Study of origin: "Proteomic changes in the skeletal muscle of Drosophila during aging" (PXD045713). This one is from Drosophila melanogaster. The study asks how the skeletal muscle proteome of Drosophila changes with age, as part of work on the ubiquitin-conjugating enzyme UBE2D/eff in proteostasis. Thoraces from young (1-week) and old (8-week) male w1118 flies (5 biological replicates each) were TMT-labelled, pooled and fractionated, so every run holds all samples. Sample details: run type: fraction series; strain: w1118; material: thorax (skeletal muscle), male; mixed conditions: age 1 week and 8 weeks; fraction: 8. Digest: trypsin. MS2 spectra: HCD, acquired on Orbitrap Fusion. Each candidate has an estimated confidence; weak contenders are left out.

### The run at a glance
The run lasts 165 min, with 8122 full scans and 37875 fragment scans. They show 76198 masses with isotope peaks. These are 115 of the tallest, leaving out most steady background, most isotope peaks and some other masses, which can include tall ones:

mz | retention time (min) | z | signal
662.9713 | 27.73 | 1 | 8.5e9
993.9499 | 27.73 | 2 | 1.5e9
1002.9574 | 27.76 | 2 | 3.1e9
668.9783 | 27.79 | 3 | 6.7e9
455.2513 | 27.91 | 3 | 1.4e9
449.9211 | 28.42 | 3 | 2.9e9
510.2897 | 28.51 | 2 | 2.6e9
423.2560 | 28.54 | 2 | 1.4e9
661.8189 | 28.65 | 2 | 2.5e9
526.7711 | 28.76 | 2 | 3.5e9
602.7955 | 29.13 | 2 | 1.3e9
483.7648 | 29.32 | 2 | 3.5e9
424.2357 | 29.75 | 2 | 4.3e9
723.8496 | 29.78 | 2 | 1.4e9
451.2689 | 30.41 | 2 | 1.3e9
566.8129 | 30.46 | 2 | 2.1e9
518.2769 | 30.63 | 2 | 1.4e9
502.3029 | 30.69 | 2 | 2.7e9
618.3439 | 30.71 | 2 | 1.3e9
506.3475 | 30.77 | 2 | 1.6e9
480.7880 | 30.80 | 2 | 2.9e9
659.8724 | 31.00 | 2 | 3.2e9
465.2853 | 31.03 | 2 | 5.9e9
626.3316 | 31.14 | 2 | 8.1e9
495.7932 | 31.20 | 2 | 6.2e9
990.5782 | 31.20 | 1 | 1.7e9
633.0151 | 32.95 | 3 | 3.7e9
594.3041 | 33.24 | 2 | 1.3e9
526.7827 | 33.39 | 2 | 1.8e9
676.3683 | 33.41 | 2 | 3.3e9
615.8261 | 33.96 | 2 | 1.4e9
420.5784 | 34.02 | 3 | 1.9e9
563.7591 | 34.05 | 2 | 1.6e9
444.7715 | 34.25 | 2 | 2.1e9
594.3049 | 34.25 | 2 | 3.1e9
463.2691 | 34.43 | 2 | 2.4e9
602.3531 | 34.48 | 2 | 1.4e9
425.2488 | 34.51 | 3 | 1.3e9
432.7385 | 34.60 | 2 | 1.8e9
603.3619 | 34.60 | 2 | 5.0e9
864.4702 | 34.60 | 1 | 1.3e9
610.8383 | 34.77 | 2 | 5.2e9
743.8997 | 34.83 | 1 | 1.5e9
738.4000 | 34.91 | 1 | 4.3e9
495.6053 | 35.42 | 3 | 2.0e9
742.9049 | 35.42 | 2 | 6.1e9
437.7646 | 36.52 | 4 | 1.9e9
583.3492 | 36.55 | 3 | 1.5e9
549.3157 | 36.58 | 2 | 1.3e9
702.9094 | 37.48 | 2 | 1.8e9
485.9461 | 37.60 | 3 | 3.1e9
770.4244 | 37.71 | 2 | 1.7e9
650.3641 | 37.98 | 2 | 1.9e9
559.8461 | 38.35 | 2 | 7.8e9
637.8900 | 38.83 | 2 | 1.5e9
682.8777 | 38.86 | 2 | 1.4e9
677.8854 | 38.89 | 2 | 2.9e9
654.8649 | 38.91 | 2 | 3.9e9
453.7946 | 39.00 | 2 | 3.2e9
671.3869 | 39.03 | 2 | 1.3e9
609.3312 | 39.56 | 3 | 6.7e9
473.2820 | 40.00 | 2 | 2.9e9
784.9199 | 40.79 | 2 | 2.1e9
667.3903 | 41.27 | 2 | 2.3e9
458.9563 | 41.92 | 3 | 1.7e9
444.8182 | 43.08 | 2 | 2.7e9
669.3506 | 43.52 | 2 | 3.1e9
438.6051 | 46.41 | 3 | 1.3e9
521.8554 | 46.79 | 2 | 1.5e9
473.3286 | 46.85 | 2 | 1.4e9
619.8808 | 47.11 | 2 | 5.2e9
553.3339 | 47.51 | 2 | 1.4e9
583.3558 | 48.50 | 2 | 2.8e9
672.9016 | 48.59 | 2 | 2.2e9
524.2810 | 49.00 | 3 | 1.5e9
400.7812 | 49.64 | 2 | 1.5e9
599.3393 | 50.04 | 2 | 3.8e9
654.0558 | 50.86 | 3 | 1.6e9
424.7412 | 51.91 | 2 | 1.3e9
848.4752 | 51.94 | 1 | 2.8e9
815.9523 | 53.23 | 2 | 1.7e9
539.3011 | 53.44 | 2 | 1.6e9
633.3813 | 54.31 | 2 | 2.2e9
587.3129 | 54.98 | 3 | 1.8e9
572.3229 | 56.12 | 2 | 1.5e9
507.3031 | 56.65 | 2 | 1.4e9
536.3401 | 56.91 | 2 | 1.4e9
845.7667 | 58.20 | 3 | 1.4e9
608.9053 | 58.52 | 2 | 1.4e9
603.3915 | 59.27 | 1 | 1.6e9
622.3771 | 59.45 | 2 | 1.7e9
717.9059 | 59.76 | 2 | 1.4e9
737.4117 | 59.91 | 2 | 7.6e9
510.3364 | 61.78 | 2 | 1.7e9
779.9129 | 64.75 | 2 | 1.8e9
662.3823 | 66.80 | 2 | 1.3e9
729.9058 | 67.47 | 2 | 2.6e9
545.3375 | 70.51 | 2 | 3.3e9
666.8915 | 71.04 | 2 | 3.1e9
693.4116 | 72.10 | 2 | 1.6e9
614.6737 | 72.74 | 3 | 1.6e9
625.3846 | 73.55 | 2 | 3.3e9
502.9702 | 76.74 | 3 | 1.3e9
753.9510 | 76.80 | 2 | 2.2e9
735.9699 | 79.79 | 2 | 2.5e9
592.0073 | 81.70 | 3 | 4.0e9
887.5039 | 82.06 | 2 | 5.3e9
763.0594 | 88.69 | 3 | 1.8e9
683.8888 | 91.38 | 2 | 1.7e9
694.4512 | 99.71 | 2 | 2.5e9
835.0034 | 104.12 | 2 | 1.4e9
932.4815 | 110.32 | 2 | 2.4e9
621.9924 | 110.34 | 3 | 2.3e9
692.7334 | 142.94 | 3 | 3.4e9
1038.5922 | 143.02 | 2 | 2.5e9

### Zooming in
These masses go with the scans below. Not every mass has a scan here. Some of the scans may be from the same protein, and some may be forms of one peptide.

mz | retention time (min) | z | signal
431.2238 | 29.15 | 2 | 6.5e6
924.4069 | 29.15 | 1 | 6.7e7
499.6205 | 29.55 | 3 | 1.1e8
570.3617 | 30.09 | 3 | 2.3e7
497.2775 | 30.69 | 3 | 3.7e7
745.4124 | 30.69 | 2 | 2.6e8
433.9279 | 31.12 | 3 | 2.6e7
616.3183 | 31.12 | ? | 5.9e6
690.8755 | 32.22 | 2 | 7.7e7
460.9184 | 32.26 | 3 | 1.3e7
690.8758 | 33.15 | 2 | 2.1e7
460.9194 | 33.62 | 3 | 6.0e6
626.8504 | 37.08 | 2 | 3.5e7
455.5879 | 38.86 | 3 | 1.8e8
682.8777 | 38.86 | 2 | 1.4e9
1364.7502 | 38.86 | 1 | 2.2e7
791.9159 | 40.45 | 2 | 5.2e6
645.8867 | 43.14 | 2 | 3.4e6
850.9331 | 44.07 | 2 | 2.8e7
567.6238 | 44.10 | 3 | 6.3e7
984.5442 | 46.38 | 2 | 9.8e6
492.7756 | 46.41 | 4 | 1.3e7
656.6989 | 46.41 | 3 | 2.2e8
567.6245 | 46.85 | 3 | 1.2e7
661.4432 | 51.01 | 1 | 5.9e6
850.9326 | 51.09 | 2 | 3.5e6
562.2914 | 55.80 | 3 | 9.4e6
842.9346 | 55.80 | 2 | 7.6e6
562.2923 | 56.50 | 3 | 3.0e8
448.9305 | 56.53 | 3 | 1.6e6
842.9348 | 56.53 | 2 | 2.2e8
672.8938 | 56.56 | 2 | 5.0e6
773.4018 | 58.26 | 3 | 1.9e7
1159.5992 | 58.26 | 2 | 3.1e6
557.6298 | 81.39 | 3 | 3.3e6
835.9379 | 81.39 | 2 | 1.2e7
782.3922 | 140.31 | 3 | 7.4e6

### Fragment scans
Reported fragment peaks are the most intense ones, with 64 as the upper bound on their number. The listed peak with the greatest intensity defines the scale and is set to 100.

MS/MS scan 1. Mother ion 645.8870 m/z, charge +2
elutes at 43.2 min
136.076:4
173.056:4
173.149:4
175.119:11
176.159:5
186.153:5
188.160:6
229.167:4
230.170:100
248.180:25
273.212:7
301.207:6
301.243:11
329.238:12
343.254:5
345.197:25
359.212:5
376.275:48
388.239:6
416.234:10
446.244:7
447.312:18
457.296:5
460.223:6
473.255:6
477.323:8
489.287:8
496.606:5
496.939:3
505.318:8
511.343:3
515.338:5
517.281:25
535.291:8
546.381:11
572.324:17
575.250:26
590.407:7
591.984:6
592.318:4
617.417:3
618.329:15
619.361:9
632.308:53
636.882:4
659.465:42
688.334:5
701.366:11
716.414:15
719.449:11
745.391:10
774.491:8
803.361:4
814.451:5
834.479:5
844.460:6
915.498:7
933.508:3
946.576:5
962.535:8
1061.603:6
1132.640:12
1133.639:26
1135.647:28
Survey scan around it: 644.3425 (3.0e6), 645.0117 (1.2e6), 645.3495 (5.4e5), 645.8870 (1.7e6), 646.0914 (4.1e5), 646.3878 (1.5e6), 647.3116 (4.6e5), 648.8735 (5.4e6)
First choice: (tmt)-DATDLVAK(tmt)
Match confidence: secure, 99%
Competing matches: n/a
Interpreted peaks: y1 = 376.275, y2 = 447.312, y3 = 546.381, y4 = 659.465, y5 = 774.491, y7 = 946.576, b1 = 345.197, b2 = 416.234, b3 = 517.281, b4 = 632.308, b5 = 745.391, b6 = 844.460, b7 = 915.498, a2 = 388.239, a3 = 489.287, p-H2O 2+ = 636.882, tag ion = 230.170

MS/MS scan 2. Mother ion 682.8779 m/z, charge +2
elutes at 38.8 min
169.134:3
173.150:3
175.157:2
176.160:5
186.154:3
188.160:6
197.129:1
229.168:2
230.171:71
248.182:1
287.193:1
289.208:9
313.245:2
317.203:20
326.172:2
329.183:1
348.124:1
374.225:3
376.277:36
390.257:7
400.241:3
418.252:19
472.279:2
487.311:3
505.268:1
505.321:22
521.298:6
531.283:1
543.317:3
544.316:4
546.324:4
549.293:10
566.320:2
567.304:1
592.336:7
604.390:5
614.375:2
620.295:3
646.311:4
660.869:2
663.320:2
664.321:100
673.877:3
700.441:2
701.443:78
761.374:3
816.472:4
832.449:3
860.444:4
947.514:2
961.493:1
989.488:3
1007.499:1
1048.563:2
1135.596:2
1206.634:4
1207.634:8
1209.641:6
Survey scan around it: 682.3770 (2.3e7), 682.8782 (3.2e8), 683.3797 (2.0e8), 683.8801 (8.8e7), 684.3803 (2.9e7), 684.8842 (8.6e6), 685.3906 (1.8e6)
First choice: (tmt)-STMDPVEK(tmt)
Match confidence: secure, 99%
Competing matches: n/a
Interpreted peaks: y1 = 376.277, y2 = 505.321, y3 = 604.390, y4 = 701.443, y5 = 816.472, y6 = 947.514, y7 = 1048.563, b1 = 317.203, b2 = 418.252, b3 = 549.293, b4 = 664.321, b5 = 761.374, b6 = 860.444, b7 = 989.488, y2-H2O = 487.311, b2-H2O = 400.241, b3-H2O = 531.283, b4-H2O = 646.311, a1 = 289.208, a2 = 390.257, a3 = 521.298, a6 = 832.449, a7 = 961.493, p-H2O 2+ = 673.877, int PV-CO = 169.134, int PV = 197.129, int PVE = 326.172, int TMD = 348.124, tag ion = 230.171

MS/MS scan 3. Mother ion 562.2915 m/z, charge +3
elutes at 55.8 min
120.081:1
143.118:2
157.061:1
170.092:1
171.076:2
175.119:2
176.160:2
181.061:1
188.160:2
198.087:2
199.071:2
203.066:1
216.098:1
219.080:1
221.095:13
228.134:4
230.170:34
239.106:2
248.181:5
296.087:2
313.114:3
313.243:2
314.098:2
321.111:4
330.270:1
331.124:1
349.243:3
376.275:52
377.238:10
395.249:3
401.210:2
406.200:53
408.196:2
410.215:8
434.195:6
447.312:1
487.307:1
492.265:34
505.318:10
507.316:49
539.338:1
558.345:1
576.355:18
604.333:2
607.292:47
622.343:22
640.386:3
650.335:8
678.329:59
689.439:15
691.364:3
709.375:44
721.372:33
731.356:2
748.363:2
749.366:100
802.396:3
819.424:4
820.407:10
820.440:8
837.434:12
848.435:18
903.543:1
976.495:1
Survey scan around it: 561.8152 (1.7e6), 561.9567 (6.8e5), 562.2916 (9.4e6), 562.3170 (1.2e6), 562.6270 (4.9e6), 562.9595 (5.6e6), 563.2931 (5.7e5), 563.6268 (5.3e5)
First choice: (tmt)-FDDAAVQSDMK(tmt)
Match confidence: secure, 99%
Competing matches: n/a
Interpreted peaks: y1 = 376.275, y2 = 507.316, y3 = 622.343, y4 = 709.375, y5 = 837.434, b1 = 377.238, b2 = 492.265, b3 = 607.292, b4 = 678.329, b5 = 749.366, b6 = 848.435, b7 = 976.495, y3-H2O = 604.333, y4-H2O = 691.364, y5-H2O = 819.424, y5-NH3 = 820.407, y5-H2O 2+ = 410.215, b5-H2O = 731.356, a1 = 349.243, a4 = 650.335, a5 = 721.372, a6 = 820.440, int QS-H2O = 198.087, int SD = 203.066, int QS = 216.098, int VQ = 228.134, int QSD-H2O = 313.114, int QSD = 331.124, Imm-F = 120.081, tag ion = 230.170

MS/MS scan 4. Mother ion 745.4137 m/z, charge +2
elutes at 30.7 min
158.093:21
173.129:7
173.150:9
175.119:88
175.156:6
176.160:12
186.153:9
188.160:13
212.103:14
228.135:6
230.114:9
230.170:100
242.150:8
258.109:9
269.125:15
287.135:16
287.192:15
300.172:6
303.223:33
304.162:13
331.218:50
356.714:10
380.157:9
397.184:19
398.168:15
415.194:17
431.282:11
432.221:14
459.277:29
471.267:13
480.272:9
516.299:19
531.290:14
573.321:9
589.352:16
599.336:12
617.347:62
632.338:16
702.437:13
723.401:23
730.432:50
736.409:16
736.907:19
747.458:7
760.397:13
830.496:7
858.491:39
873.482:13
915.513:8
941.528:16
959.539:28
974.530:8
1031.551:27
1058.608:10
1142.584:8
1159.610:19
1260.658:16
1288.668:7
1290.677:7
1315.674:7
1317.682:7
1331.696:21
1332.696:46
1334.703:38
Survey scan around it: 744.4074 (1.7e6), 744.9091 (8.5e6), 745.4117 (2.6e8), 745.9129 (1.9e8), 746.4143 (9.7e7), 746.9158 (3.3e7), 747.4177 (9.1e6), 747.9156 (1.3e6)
First choice: (tmt)-TQGTLQTVQER
Match confidence: secure, 99%
Competing matches: n/a
Interpreted peaks: y1 = 175.119, y2 = 304.162, y3 = 432.221, y4 = 531.290, y5 = 632.338, y6 = 760.397, y7 = 873.482, y8 = 974.530, y9 = 1031.551, y10 = 1159.610, b1 = 331.218, b2 = 459.277, b3 = 516.299, b4 = 617.347, b5 = 730.432, b6 = 858.491, b7 = 959.539, b8 = 1058.608, y1-NH3 = 158.093, y2-NH3 = 287.135, y3-NH3 = 415.194, y10-NH3 = 1142.584, b4-H2O = 599.336, b7-H2O = 941.528, a1 = 303.223, a2 = 431.282, a4 = 589.352, a5 = 702.437, a6 = 830.496, p-H2O 2+ = 736.409, p-NH3 2+ = 736.907, int QT-H2O = 212.103, int VQ = 228.135, int QT = 230.114, int LQ = 242.150, int QE = 258.109, tag ion = 230.170

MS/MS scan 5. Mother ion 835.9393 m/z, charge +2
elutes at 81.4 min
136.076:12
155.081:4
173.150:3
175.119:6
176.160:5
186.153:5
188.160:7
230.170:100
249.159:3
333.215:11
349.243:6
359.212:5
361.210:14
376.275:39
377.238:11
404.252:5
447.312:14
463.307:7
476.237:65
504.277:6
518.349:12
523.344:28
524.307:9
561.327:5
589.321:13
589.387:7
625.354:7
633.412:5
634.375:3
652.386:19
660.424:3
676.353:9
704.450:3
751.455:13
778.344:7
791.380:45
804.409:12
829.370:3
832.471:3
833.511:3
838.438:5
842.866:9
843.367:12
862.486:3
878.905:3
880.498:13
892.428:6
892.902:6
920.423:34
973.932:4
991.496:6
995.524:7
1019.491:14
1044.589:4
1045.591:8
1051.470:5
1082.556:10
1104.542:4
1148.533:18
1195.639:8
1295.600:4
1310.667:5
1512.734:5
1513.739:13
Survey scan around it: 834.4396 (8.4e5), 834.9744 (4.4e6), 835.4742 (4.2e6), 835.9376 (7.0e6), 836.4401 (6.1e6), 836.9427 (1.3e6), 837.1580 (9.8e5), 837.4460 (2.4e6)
First choice: (tmt)-MDLSDEVEFK(tmt)
Match confidence: secure, 99%
Competing matches: n/a
Interpreted peaks: y1 = 376.275, y2 = 523.344, y3 = 652.386, y4 = 751.455, y5 = 880.498, y6 = 995.524, y7 = 1082.556, y8 = 1195.639, y9 = 1310.667, b1 = 361.210, b2 = 476.237, b3 = 589.321, b4 = 676.353, b5 = 791.380, b6 = 920.423, b7 = 1019.491, b8 = 1148.533, b9 = 1295.600, y3-H2O = 634.375, y5-H2O = 862.486, a1 = 333.215, a3 = 561.327, a6 = 892.428, a7 = 991.496, tag ion = 230.170

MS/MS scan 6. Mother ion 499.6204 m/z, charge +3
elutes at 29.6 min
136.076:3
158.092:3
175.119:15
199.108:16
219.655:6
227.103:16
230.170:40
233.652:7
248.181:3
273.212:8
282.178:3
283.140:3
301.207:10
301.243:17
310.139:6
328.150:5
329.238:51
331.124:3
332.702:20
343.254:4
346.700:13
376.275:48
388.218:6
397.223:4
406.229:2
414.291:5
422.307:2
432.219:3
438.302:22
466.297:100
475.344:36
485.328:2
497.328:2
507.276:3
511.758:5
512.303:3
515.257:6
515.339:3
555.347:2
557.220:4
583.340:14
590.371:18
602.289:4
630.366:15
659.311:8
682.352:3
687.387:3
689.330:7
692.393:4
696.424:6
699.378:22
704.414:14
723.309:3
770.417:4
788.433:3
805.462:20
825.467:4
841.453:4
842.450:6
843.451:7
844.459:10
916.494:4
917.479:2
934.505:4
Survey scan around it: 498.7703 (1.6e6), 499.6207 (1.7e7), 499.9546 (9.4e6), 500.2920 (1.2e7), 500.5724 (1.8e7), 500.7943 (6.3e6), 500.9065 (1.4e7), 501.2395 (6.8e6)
First choice: (tmt)-VHPETNDVK(tmt)
Match confidence: secure, 99%
Competing matches: n/a
Interpreted peaks: y1 = 376.275, y2 = 475.344, y3 = 590.371, y4 = 704.414, y5 = 805.462, y6 = 934.505, b1 = 329.238, b2 = 466.297, b2 2+ = 233.652, b3 2+ = 282.178, b4 = 692.393, b4 2+ = 346.700, b5 2+ = 397.223, b7 2+ = 511.758, y4-NH3 = 687.387, y5-NH3 = 788.433, y6-H2O = 916.494, y6-NH3 = 917.479, y7-H2O 2+ = 507.276, b5-H2O 2+ = 388.218, a1 = 301.243, a2 = 438.302, int PE-CO = 199.108, int PE = 227.103, int PET-H2O = 310.139, int PET = 328.150, int TND = 331.124, int PETND = 557.220, tag ion = 230.170

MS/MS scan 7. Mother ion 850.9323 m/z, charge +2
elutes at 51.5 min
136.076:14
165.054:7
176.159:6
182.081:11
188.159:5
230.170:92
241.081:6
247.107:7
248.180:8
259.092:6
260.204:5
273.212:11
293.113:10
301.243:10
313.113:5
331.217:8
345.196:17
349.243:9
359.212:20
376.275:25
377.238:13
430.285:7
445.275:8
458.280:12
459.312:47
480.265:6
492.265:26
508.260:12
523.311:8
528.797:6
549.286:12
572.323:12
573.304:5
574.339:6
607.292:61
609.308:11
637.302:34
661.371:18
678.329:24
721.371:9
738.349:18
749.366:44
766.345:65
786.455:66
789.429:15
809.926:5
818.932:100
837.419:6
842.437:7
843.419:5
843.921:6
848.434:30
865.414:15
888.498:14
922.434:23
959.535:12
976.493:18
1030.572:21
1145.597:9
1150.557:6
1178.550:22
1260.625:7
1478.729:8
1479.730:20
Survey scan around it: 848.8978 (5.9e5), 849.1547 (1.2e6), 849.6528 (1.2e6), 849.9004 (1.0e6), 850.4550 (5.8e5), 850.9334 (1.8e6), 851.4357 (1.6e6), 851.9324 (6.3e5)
Relative to scan 3, this peptide measures about 16.00 Da heavier. Recurring here: that scan's b1, b2, b3, b4, b5, b6, b7 and y1. Shifted by that mass: scan 3's y2 to 523.311.
First choice: (tmt)-FDDAAVQSDM(ox)K(tmt)
Match confidence: secure, 99%
Competing matches: n/a
Interpreted peaks: y1 = 376.275, y2 = 523.311, b1 = 377.238, b2 = 492.265, b3 = 607.292, b4 = 678.329, b5 = 749.366, b6 = 848.434, b7 = 976.493, b9 = 1178.550, y2-CH4SO = 459.312, y3-CH4SO = 574.339, y4-CH4SO = 661.371, y5-CH4SO = 789.429, y6-CH4SO = 888.498, y7-CH4SO = 959.535, y8-CH4SO = 1030.572, y9-CH4SO = 1145.597, y10-CH4SO = 1260.625, a1 = 349.243, a5 = 721.371, a9 = 1150.557, p-CH4SO 2+ = 818.932, tag ion = 230.170

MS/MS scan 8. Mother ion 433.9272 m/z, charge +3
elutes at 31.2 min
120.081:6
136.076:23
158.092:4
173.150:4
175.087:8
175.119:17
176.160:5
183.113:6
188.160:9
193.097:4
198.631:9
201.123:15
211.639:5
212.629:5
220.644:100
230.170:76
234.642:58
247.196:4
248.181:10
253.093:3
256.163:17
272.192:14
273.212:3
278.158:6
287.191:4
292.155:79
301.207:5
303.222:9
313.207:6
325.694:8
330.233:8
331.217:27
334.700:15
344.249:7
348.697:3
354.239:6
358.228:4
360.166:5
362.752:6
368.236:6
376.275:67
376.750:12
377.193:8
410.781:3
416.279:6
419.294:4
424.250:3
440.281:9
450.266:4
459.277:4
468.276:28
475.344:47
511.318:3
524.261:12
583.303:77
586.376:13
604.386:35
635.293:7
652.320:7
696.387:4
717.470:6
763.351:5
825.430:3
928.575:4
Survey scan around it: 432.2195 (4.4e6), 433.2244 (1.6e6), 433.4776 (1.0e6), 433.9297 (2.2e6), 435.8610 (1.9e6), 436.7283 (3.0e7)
First choice: (tmt)-THDIEVK(tmt)
Match confidence: secure, 99%
Competing matches: n/a
Interpreted peaks: y1 = 376.275, y2 = 475.344, y3 = 604.386, y4 = 717.470, b1 = 331.217, b2 = 468.276, b2 2+ = 234.642, b3 = 583.303, b3 2+ = 292.155, b4 = 696.387, b4 2+ = 348.697, b5 = 825.430, y3-H2O = 586.376, b2-H2O = 450.266, a1 = 303.222, a2 = 440.281, int HD = 253.093, tag ion = 230.170

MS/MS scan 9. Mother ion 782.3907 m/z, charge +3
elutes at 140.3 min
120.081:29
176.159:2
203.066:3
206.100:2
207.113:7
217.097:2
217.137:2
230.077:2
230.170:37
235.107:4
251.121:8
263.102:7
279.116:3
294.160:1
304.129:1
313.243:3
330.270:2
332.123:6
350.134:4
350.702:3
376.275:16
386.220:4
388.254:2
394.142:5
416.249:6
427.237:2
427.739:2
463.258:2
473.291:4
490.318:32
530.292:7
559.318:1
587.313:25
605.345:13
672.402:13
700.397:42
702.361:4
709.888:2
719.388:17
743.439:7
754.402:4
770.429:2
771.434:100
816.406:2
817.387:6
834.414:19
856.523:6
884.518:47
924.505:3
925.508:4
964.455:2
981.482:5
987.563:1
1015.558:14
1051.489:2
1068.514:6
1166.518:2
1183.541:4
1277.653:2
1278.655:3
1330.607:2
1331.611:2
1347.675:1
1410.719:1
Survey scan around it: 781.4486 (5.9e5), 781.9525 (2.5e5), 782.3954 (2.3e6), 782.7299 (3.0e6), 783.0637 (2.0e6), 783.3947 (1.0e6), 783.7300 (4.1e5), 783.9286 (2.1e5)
First choice: (tmt)-WNGLAIMFDSFDNDNK(tmt)
Match confidence: secure, 99%
Competing matches: n/a
Interpreted peaks: y1 = 376.275, y2 = 490.318, y3 = 605.345, y4 = 719.388, y5 = 834.414, y6 = 981.482, y7 = 1068.514, y8 = 1183.541, y9 = 1330.607, b1 = 416.249, b2 = 530.292, b3 = 587.313, b4 = 700.397, b5 = 771.434, b6 = 884.518, b7 = 1015.558, b9 = 1277.653, y2-NH3 = 473.291, y4-NH3 = 702.361, y5-H2O = 816.406, y5-NH3 = 817.387, y6-NH3 = 964.455, y7-NH3 = 1051.489, y8-NH3 = 1166.518, b5-NH3 = 754.402, a1 = 388.254, a3 = 559.318, a4 = 672.402, a5 = 743.439, a6 = 856.523, a7 = 987.563, int DS = 203.066, int SF-CO = 207.113, int SF-H2O = 217.097, int DN = 230.077, int SF = 235.107, int MF-CO = 251.121, int FD = 263.102, int MF = 279.116, int FDS-H2O = 332.123, int FDS = 350.134, int MFD = 394.142, Imm-F = 120.081, tag ion = 230.170, b9 isotope = 1278.655, y9 isotope = 1331.611

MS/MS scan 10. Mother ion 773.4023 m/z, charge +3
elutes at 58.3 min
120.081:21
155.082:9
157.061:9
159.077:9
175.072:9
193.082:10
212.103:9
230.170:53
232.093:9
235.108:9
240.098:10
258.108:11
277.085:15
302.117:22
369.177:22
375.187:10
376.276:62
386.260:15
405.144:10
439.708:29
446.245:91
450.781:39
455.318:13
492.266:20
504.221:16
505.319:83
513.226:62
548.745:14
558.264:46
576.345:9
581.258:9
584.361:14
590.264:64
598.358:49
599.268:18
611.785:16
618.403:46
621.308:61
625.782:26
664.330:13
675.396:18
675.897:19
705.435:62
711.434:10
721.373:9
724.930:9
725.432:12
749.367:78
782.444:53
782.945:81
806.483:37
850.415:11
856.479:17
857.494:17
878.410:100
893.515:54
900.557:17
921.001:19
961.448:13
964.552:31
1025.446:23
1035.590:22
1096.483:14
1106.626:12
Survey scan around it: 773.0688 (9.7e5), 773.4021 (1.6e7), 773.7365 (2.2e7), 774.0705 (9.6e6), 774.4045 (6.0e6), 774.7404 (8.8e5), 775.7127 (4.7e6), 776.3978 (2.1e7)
First choice: (tmt)-TDPK(tmt)PPTPGVDFEQTGSS
Match confidence: probable, 90%
Competing matches: n/a
Interpreted peaks: y2 = 193.082, b2 = 446.245, b4 = 900.557, b4 2+ = 450.781, b7 2+ = 598.358, b9 2+ = 675.396, b10 2+ = 724.930, b11 2+ = 782.444, y2-H2O = 175.072, y3-H2O = 232.093, Imm-F = 120.081, tag ion = 230.170, b9 2+ isotope = 675.897, b10 2+ isotope = 725.432, b11 2+ isotope = 782.945

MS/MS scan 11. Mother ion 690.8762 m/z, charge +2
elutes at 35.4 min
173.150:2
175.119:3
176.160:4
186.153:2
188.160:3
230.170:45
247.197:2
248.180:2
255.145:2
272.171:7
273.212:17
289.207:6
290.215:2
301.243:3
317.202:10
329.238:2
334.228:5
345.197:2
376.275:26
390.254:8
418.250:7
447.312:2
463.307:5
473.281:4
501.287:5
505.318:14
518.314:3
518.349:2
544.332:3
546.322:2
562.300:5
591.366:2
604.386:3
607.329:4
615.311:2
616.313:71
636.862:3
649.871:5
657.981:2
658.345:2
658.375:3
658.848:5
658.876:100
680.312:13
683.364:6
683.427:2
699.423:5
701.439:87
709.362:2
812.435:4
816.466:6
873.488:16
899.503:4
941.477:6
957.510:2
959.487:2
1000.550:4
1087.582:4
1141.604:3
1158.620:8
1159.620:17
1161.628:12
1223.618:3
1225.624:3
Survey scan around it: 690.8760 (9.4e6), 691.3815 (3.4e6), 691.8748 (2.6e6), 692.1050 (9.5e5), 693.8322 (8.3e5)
Relative to scan 2, the neutral mass is about 16.00 Da heavier. Recurring here: that scan's b1, b2, y1, y2, y3, y4 and y5. Moved by the same mass: scan 2's b4 to 680.312.
First choice: (tmt)-STM(ox)DPVEK(tmt)
Match confidence: secure, 99%
Competing matches: n/a
Interpreted peaks: y1 = 376.275, y2 = 505.318, y3 = 604.386, y4 = 701.439, y5 = 816.466, b1 = 317.202, b2 = 418.250, b4 = 680.312, y4-H2O = 683.427, y6-CH4SO = 899.503, y7-CH4SO = 1000.550, b3-CH4SO = 501.287, b4-CH4SO = 616.313, b6-CH4SO = 812.435, b7-CH4SO = 941.477, a1 = 289.207, a2 = 390.254, p-CH4SO 2+ = 658.876, tag ion = 230.170

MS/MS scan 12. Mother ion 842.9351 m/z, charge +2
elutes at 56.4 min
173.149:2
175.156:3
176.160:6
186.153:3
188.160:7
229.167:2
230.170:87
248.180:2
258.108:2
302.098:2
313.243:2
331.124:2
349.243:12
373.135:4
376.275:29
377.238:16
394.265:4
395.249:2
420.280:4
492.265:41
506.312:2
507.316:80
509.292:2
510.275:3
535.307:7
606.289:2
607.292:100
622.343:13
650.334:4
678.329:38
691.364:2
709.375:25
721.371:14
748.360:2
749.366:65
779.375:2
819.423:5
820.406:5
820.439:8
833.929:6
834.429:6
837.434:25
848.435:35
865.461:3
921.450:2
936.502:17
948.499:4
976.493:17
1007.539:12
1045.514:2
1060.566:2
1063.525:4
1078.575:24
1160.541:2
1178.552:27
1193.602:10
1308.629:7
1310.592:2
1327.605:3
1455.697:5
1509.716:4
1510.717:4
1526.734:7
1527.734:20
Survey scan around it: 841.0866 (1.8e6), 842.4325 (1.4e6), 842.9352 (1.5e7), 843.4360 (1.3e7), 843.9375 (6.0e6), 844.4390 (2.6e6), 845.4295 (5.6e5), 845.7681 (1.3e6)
Same neutral mass as scan 3, at another charge. Shared peaks include that scan's b5, b6, b7, y1, y2, y3, y4 and y5.
First choice: (tmt)-FDDAAVQSDMK(tmt)
Match confidence: secure, 99%
Competing matches: n/a
Interpreted peaks: y1 = 376.275, y2 = 507.316, y3 = 622.343, y4 = 709.375, y5 = 837.434, y6 = 936.502, y7 = 1007.539, y8 = 1078.575, y9 = 1193.602, y10 = 1308.629, b1 = 377.238, b2 = 492.265, b3 = 607.292, b4 = 678.329, b5 = 749.366, b6 = 848.435, b7 = 976.493, b8 = 1063.525, b9 = 1178.552, y4-H2O = 691.364, y5-H2O = 819.423, y5-NH3 = 820.406, y8-H2O = 1060.566, b8-H2O = 1045.514, b9-H2O = 1160.541, a1 = 349.243, a4 = 650.334, a5 = 721.371, a6 = 820.439, a7 = 948.499, p-H2O 2+ = 833.929, int DAA = 258.108, int DDA = 302.098, int QSD = 331.124, int DDAA = 373.135, tag ion = 230.170, p-H2O 2+ isotope = 834.429

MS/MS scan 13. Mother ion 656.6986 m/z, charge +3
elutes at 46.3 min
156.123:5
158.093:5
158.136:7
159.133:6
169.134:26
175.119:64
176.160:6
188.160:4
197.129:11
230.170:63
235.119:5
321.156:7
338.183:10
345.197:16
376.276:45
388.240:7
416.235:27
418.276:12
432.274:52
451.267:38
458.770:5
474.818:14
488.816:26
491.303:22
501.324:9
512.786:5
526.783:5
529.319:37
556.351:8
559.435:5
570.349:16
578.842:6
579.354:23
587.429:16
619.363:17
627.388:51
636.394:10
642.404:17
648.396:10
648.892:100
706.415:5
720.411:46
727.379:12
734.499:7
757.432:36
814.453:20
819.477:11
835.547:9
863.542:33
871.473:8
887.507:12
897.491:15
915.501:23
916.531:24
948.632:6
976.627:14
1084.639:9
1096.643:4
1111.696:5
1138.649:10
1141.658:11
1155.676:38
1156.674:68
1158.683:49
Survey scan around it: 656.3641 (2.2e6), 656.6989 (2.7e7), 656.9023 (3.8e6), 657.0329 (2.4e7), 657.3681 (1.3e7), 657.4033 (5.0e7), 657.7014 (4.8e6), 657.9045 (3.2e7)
First choice: (tmt)-DAILDGTHPVTQDK(tmt)
Match confidence: secure, 99%
Competing matches: n/a
Interpreted peaks: y1 = 376.276, y2 = 491.303, y3 = 619.363, y4 = 720.411, y5 = 819.477, y6 = 916.531, y6 2+ = 458.770, b1 = 345.197, b2 = 416.235, b3 = 529.319, b4 = 642.404, b5 = 757.432, b6 = 814.453, b7 = 915.501, b8 2+ = 526.783, b7-H2O = 897.491, a2 = 388.240, a3 = 501.324, a7 = 887.507, tag ion = 230.170

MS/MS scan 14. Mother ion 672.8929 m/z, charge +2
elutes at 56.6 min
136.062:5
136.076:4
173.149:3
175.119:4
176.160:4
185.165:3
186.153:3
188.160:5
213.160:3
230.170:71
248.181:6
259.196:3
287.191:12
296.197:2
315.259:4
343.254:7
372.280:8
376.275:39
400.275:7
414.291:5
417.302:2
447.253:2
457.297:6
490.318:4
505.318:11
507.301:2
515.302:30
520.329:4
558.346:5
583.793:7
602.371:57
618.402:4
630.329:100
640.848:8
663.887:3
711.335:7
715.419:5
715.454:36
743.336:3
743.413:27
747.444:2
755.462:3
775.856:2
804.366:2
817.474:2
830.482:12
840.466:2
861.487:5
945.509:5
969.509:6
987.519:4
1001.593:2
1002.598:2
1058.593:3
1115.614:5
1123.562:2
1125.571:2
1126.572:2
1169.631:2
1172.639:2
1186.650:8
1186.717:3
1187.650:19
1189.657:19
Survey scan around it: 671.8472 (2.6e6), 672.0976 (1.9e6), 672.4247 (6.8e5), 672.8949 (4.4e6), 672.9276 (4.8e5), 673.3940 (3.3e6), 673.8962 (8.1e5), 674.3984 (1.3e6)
First choice: (tmt)-GLDDLPEK(tmt)
Match confidence: secure, 99%
Competing matches: n/a
Interpreted peaks: y1 = 376.275, y2 = 505.318, y3 = 602.371, y4 = 715.454, y5 = 830.482, y6 = 945.509, y7 = 1058.593, b1 = 287.191, b2 = 400.275, b3 = 515.302, b4 = 630.329, b5 = 743.413, b6 = 840.466, b7 = 969.509, a1 = 259.196, a2 = 372.280, a5 = 715.419, p-H2O 2+ = 663.887, tag ion = 230.170

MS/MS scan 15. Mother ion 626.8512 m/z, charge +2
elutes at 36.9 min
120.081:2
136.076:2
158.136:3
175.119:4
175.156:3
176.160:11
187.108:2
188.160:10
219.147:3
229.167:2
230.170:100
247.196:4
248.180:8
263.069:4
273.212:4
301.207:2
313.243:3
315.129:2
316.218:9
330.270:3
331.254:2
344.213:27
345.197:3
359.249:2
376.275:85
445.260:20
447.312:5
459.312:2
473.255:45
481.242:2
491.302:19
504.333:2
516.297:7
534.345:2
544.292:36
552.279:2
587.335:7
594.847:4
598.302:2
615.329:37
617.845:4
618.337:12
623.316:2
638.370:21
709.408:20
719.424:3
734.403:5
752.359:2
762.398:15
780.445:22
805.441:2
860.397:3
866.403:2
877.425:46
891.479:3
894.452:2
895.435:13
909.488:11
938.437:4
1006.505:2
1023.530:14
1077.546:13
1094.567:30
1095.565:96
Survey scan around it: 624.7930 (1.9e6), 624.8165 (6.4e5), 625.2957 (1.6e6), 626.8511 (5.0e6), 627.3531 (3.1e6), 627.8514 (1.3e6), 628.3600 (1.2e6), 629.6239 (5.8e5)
First choice: (tmt)-NEAAFDK(tmt)
Match confidence: secure, 99%
Competing matches: n/a
Interpreted peaks: y1 = 376.275, y2 = 491.302, y3 = 638.370, y4 = 709.408, y5 = 780.445, y6 = 909.488, b1 = 344.213, b2 = 473.255, b3 = 544.292, b4 = 615.329, b5 = 762.398, b6 = 877.425, y1-NH3 = 359.249, y6-H2O = 891.479, b4-NH3 = 598.302, b6-NH3 = 860.397, a1 = 316.218, a2 = 445.260, a3 = 516.297, a4 = 587.335, a5 = 734.403, p-H2O 2+ = 617.845, p-NH3 2+ = 618.337, Imm-F = 120.081, tag ion = 230.170

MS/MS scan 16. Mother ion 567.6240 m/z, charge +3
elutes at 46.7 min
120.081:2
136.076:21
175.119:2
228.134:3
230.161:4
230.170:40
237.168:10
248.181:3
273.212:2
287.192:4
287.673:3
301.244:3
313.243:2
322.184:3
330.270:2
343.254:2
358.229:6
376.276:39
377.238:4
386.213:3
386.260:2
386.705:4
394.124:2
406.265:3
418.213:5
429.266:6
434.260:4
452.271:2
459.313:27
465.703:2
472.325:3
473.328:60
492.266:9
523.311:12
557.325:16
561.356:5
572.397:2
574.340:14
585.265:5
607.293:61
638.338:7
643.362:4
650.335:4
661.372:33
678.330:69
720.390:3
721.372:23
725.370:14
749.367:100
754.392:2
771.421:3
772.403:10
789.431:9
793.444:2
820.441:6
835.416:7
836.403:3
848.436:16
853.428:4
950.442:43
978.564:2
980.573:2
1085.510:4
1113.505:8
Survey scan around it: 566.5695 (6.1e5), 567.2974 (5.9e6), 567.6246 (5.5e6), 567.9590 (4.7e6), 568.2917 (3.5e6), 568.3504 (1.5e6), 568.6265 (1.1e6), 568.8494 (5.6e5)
Same neutral mass as scan 7, at another charge, but 5 min earlier. The peaks in common include scan 7's b1, b2, b3, b4, b5, b6, y1 and y2.
First choice: (tmt)-FDDAAVQSDM(ox)K(tmt)
Match confidence: secure, 99%
Competing matches: n/a
Interpreted peaks: y1 = 376.276, y2 = 523.311, y3 = 638.338, y4 = 725.370, y5 = 853.428, b1 = 377.238, b2 = 492.266, b3 = 607.293, b4 = 678.330, b5 = 749.367, b6 = 848.436, y2-CH4SO = 459.313, y3-CH4SO = 574.340, y4-CH4SO = 661.372, y5-CH4SO = 789.431, y5-H2O = 835.416, y5-NH3 = 836.403, y5-H2O 2+ = 418.213, a4 = 650.335, a5 = 721.372, a6 = 820.441, int VQ = 228.134, Imm-F = 120.081, tag ion = 230.170

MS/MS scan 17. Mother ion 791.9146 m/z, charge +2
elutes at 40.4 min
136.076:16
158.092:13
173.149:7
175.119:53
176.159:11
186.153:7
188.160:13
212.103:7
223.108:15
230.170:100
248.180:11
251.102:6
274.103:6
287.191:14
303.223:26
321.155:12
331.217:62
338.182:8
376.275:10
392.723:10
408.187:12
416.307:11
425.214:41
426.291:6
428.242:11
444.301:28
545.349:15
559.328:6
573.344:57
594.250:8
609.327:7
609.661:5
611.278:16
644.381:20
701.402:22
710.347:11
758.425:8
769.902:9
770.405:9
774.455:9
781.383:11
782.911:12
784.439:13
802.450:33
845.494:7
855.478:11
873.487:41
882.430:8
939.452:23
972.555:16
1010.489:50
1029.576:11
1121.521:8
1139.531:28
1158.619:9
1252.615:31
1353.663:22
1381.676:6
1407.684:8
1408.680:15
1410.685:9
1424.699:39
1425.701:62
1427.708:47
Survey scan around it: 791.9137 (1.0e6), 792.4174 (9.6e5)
First choice: (tmt)-TLEAGTAVGESYR
Match confidence: secure, 99%
Competing matches: n/a
Interpreted peaks: y1 = 175.119, y2 = 338.182, y3 = 425.214, y5 = 611.278, y6 = 710.347, y7 = 781.383, y8 = 882.430, y9 = 939.452, y10 = 1010.489, y11 = 1139.531, y12 = 1252.615, b1 = 331.217, b2 = 444.301, b3 = 573.344, b4 = 644.381, b5 = 701.402, b6 = 802.450, b7 = 873.487, b8 = 972.555, b9 = 1029.576, b10 = 1158.619, y1-NH3 = 158.092, y2-NH3 = 321.155, y3-NH3 = 408.187, y5-NH3 = 594.250, y11-H2O = 1121.521, b2-H2O = 426.291, b6-H2O = 784.439, b7-H2O = 855.478, a1 = 303.223, a2 = 416.307, a3 = 545.349, a6 = 774.455, a7 = 845.494, p-H2O 2+ = 782.911, int SY-CO = 223.108, int SY = 251.102, int GES = 274.103, Imm-Y = 136.076, tag ion = 230.170

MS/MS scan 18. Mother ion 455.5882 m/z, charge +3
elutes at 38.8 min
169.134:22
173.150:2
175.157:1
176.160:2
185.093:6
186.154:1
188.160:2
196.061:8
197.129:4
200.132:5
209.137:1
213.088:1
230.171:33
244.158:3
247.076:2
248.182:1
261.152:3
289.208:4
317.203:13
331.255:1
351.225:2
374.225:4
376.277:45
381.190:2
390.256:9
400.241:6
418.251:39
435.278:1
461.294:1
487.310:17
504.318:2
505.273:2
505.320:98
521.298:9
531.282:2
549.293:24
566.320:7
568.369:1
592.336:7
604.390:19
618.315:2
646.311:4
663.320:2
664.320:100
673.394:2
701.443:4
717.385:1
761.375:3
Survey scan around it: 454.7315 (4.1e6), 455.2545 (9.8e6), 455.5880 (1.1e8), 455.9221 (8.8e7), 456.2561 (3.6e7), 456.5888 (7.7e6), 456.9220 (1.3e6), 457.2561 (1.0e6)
Same neutral mass as scan 2, at another charge and at about the same time. The peaks in common include scan 2's b2, b3, b4, b5, y1, y2, y3 and y4.
First choice: (tmt)-STMDPVEK(tmt)
Match confidence: secure, 99%
Competing matches: n/a
Interpreted peaks: y1 = 376.277, y2 = 505.320, y3 = 604.390, y4 = 701.443, y4 2+ = 351.225, b1 = 317.203, b2 = 418.251, b3 = 549.293, b4 = 664.320, b5 = 761.375, y2-H2O = 487.310, y2-H2O 2+ = 244.158, b2-H2O = 400.241, b3-H2O = 531.282, b4-H2O = 646.311, a1 = 289.208, a2 = 390.256, a3 = 521.298, int PV-CO = 169.134, int DP-CO = 185.093, int PV = 197.129, int DP = 213.088, int MD = 247.076, tag ion = 230.171

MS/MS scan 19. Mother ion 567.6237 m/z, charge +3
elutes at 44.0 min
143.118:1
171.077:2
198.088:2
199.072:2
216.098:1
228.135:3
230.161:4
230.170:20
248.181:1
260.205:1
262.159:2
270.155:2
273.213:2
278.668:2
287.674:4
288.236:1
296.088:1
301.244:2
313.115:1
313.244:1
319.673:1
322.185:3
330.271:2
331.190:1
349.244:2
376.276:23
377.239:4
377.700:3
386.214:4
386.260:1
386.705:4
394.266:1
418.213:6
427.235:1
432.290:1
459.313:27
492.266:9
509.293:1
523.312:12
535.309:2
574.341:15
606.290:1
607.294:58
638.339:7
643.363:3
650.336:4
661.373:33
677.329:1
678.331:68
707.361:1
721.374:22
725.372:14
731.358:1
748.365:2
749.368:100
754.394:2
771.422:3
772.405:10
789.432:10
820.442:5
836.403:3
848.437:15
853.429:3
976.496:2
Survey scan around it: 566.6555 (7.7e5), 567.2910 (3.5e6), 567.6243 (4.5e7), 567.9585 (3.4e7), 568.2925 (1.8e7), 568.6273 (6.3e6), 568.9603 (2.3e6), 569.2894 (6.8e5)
Same neutral mass as scan 7, at another charge, but 7 min earlier. Shared peaks include scan 7's b2, b3, b4, b5, b6, b7, y1 and y2.
First choice: (tmt)-FDDAAVQSDM(ox)K(tmt)
Match confidence: secure, 99%
Competing matches: n/a
Interpreted peaks: y1 = 376.276, y2 = 523.312, y2 2+ = 262.159, y3 = 638.339, y3 2+ = 319.673, y4 = 725.372, y5 = 853.429, b1 = 377.239, b2 = 492.266, b3 = 607.294, b4 = 678.331, b5 = 749.368, b6 = 848.437, b7 = 976.496, y2-CH4SO = 459.313, y2-CH4SO 2+ = 230.161, y3-CH4SO = 574.341, y3-CH4SO 2+ = 287.674, y4-CH4SO = 661.373, y4-H2O = 707.361, y5-CH4SO = 789.432, y5-NH3 = 836.403, y5-H2O 2+ = 418.213, b5-H2O = 731.358, a1 = 349.244, a4 = 650.336, a5 = 721.374, a6 = 820.442, int QS-H2O = 198.088, int QS = 216.098, int VQ = 228.135, tag ion = 230.170

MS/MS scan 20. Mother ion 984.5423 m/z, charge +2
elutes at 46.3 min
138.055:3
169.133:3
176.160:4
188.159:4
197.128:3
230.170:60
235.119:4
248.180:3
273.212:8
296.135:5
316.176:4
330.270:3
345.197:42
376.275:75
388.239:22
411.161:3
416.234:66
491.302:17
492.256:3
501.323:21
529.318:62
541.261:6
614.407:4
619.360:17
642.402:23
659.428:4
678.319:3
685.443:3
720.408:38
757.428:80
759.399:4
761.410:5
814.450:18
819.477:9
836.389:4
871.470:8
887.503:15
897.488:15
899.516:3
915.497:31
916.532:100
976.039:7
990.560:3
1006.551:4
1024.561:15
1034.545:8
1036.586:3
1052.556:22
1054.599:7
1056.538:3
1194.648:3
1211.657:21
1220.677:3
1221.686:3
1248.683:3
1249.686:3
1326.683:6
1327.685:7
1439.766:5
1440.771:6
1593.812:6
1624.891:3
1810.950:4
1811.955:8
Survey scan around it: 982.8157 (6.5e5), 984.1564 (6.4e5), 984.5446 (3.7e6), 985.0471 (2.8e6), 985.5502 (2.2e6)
Same neutral mass as scan 13, at another charge and at about the same time. Recurring here: scan 13's b6, b7, y1, y2, y3, y4, y5 and y6.
First choice: (tmt)-DAILDGTHPVTQDK(tmt)
Match confidence: secure, 99%
Competing matches: n/a
Interpreted peaks: y1 = 376.275, y2 = 491.302, y3 = 619.360, y4 = 720.408, y5 = 819.477, y6 = 916.532, y9 = 1211.657, y10 = 1326.683, y11 = 1439.766, b1 = 345.197, b2 = 416.234, b3 = 529.318, b4 = 642.402, b5 = 757.428, b6 = 814.450, b7 = 915.497, b8 = 1052.556, b10 = 1248.683, b7-H2O = 897.488, b8-H2O = 1034.545, a2 = 388.239, a3 = 501.323, a4 = 614.407, a7 = 887.503, a8 = 1024.561, a10 = 1220.677, int PV-CO = 169.133, int PV = 197.128, int HP = 235.119, int GTH = 296.135, int DGTH = 411.161, int PVTQD = 541.261, tag ion = 230.170, a10 isotope = 1221.686, b10 isotope = 1249.686, y10 isotope = 1327.685, y11 isotope = 1440.771

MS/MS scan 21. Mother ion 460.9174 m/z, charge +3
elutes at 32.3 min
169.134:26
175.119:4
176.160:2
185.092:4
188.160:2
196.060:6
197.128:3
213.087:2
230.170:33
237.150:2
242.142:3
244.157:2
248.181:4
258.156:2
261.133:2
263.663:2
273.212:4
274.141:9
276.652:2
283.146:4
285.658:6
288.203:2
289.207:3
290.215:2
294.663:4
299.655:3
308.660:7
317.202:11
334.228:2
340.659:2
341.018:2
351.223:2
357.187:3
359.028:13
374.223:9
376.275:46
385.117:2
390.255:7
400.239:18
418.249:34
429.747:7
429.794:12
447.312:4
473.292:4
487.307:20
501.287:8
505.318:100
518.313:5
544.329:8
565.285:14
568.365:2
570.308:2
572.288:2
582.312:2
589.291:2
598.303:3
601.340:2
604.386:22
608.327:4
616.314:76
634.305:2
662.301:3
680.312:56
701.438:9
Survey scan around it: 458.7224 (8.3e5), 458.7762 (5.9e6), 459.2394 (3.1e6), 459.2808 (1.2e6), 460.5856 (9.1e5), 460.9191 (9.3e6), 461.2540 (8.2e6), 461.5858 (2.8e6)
The same neutral mass as scan 11, in a different charge state, but 3 min earlier. Shared peaks include scan 11's b1, b2, b4, y1, y2, y3 and y4.
First choice: (tmt)-STM(ox)DPVEK(tmt)
Match confidence: secure, 99%
Competing matches: n/a
Interpreted peaks: y1 = 376.275, y2 = 505.318, y3 = 604.386, y4 = 701.438, y4 2+ = 351.223, b1 = 317.202, b2 = 418.249, b3 = 565.285, b4 = 680.312, y2-H2O = 487.307, y2-H2O 2+ = 244.157, b2-H2O = 400.239, b3-CH4SO = 501.287, b4-CH4SO = 616.314, b4-H2O = 662.301, a1 = 289.207, a2 = 390.255, int PV-CO = 169.134, int DP-CO = 185.092, int PV = 197.128, int DP = 213.087, tag ion = 230.170

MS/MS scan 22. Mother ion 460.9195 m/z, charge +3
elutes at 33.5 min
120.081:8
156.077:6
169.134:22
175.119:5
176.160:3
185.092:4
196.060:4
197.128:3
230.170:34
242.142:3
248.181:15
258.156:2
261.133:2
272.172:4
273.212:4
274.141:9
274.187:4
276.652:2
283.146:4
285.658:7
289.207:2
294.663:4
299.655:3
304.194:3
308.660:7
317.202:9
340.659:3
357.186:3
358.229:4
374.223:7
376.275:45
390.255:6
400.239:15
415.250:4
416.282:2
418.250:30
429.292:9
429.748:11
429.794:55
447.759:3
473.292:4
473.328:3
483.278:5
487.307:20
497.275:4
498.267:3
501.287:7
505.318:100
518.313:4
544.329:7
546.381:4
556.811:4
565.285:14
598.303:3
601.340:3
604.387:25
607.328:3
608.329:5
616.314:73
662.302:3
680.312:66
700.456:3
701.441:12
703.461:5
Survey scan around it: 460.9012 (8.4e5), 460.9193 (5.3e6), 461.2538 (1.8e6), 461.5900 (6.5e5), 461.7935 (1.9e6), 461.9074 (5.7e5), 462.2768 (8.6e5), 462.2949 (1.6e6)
Same neutral mass as scan 11, in a different charge state, but 2 min earlier. The peaks in common include that scan's b1, b2, b4, y1, y2, y3 and y4.
First choice: (tmt)-STM(ox)DPVEK(tmt)
Match confidence: secure, 99%
Competing matches: n/a
Interpreted peaks: y1 = 376.275, y2 = 505.318, y3 = 604.387, y4 = 701.441, b1 = 317.202, b2 = 418.250, b3 = 565.285, b4 = 680.312, y2-H2O = 487.307, b2-H2O = 400.239, b3-CH4SO = 501.287, b4-CH4SO = 616.314, b4-H2O = 662.302, a1 = 289.207, a2 = 390.255, int PV-CO = 169.134, int PV = 197.128, tag ion = 230.170

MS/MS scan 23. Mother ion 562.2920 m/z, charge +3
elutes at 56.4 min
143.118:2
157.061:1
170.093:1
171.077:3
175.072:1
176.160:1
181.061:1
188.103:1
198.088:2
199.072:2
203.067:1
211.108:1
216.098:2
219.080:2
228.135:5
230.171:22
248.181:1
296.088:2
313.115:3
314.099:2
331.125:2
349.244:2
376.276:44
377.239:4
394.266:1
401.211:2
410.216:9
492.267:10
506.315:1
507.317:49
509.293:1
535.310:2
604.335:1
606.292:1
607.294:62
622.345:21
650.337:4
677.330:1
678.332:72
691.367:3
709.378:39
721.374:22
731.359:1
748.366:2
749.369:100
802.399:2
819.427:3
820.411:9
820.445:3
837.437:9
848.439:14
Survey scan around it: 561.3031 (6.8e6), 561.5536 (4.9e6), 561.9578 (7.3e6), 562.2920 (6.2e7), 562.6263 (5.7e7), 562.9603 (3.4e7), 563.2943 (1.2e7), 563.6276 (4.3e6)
The same neutral mass as scan 12, in a different charge state and at about the same time. The peaks in common include that scan's b4, b5, b6, y1, y2, y3, y4 and y5.
First choice: (tmt)-FDDAAVQSDMK(tmt)
Match confidence: secure, 99%
Competing matches: n/a
Interpreted peaks: y1 = 376.276, y2 = 507.317, y3 = 622.345, y4 = 709.378, y5 = 837.437, b1 = 377.239, b2 = 492.267, b3 = 607.294, b4 = 678.332, b5 = 749.369, b6 = 848.439, y3-H2O = 604.335, y4-H2O = 691.367, y5-H2O = 819.427, y5-NH3 = 820.411, y5-H2O 2+ = 410.216, b5-H2O = 731.359, a1 = 349.244, a4 = 650.337, a5 = 721.374, a6 = 820.445, int SD-CO = 175.072, int QS-CO = 188.103, int QS-H2O = 198.088, int SD = 203.067, int QS = 216.098, int VQ = 228.135, int QSD-H2O = 313.115, int QSD = 331.125, tag ion = 230.171

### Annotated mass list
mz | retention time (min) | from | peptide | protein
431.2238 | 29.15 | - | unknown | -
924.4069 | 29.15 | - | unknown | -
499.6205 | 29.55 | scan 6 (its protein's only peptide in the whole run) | (tmt)-VHPETNDVK(tmt) | isopentenyl-diphosphate Delta-isomerase (B5RIJ6) (rests on one peptide)
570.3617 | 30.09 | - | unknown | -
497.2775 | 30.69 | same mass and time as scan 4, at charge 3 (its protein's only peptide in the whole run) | (tmt)-TQGTLQTVQER | brp (rests on one peptide)
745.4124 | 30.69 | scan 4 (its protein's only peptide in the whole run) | (tmt)-TQGTLQTVQER | brp (rests on one peptide)
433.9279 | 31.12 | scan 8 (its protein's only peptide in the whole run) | (tmt)-THDIEVK(tmt) | Geranylgeranyl pyrophosphate synthase (O61539) (rests on one peptide)
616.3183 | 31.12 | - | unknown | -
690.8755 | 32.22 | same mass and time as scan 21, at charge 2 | (tmt)-STM(ox)DPVEK(tmt) | Hsc70-4
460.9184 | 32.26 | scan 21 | (tmt)-STM(ox)DPVEK(tmt) | Hsc70-4
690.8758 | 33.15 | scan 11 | (tmt)-STM(ox)DPVEK(tmt) | Hsc70-4
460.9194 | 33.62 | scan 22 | (tmt)-STM(ox)DPVEK(tmt) | Hsc70-4
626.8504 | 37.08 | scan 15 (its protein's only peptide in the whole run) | (tmt)-NEAAFDK(tmt) | Gnmt (rests on one peptide)
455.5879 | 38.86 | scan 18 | (tmt)-STMDPVEK(tmt) | Hsc70-4
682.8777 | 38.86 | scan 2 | (tmt)-STMDPVEK(tmt) | Hsc70-4
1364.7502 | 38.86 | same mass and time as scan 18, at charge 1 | (tmt)-STMDPVEK(tmt) | Hsc70-4
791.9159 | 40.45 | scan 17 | (tmt)-TLEAGTAVGESYR | rhea
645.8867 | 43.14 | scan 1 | (tmt)-DATDLVAK(tmt) | CCT1
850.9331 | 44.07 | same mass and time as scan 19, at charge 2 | (tmt)-FDDAAVQSDM(ox)K(tmt) | Hsc70-4
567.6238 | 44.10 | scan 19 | (tmt)-FDDAAVQSDM(ox)K(tmt) | Hsc70-4
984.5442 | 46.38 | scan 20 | (tmt)-DAILDGTHPVTQDK(tmt) | rhea
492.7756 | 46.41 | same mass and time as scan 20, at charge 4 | (tmt)-DAILDGTHPVTQDK(tmt) | rhea
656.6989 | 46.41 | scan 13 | (tmt)-DAILDGTHPVTQDK(tmt) | rhea
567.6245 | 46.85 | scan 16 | (tmt)-FDDAAVQSDM(ox)K(tmt) | Hsc70-4
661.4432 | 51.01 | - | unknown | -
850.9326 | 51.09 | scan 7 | (tmt)-FDDAAVQSDM(ox)K(tmt) | Hsc70-4
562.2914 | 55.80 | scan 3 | (tmt)-FDDAAVQSDMK(tmt) | Hsc70-4
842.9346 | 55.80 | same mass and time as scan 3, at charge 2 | (tmt)-FDDAAVQSDMK(tmt) | Hsc70-4
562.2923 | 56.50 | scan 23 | (tmt)-FDDAAVQSDMK(tmt) | Hsc70-4
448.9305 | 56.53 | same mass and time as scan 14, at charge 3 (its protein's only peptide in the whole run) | (tmt)-GLDDLPEK(tmt) | P-type Cu(+) transporter (Q6IDF6) (rests on one peptide)
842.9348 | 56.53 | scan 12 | (tmt)-FDDAAVQSDMK(tmt) | Hsc70-4
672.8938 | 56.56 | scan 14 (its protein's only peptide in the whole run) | (tmt)-GLDDLPEK(tmt) | P-type Cu(+) transporter (Q6IDF6) (rests on one peptide)
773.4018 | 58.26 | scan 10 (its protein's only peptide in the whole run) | (tmt)-TDPK(tmt)PPTPGVDFEQTGSS | E3 ubiquitin-protein ligase PPP1R11 (Q7JYN8) (rests on one peptide)
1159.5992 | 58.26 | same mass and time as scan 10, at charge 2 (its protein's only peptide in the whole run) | (tmt)-TDPK(tmt)PPTPGVDFEQTGSS | E3 ubiquitin-protein ligase PPP1R11 (Q7JYN8) (rests on one peptide)
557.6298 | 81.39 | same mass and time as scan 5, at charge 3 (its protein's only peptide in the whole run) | (tmt)-MDLSDEVEFK(tmt) | Jasper (rests on one peptide)
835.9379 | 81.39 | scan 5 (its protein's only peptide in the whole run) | (tmt)-MDLSDEVEFK(tmt) | Jasper (rests on one peptide)
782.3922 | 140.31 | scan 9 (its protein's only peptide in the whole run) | (tmt)-WNGLAIMFDSFDNDNK(tmt) | ergic53 (rests on one peptide)

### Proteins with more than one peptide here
- Scans 2, 3, 7, 11, 12, 16, 18, 19, 21, 22 and 23: 2 peptides of Heat shock 70 kDa protein cognate 4 (Hsc70-4, P11147). These scans cover residues 78-88 and 312-319 of its 651 residues.
- Scans 13, 17 and 20: 2 peptides of Rhea, isoform B (rhea, Q9VSL8). These scans cover residues 229-242 and 2246-2258 of its 2836 residues.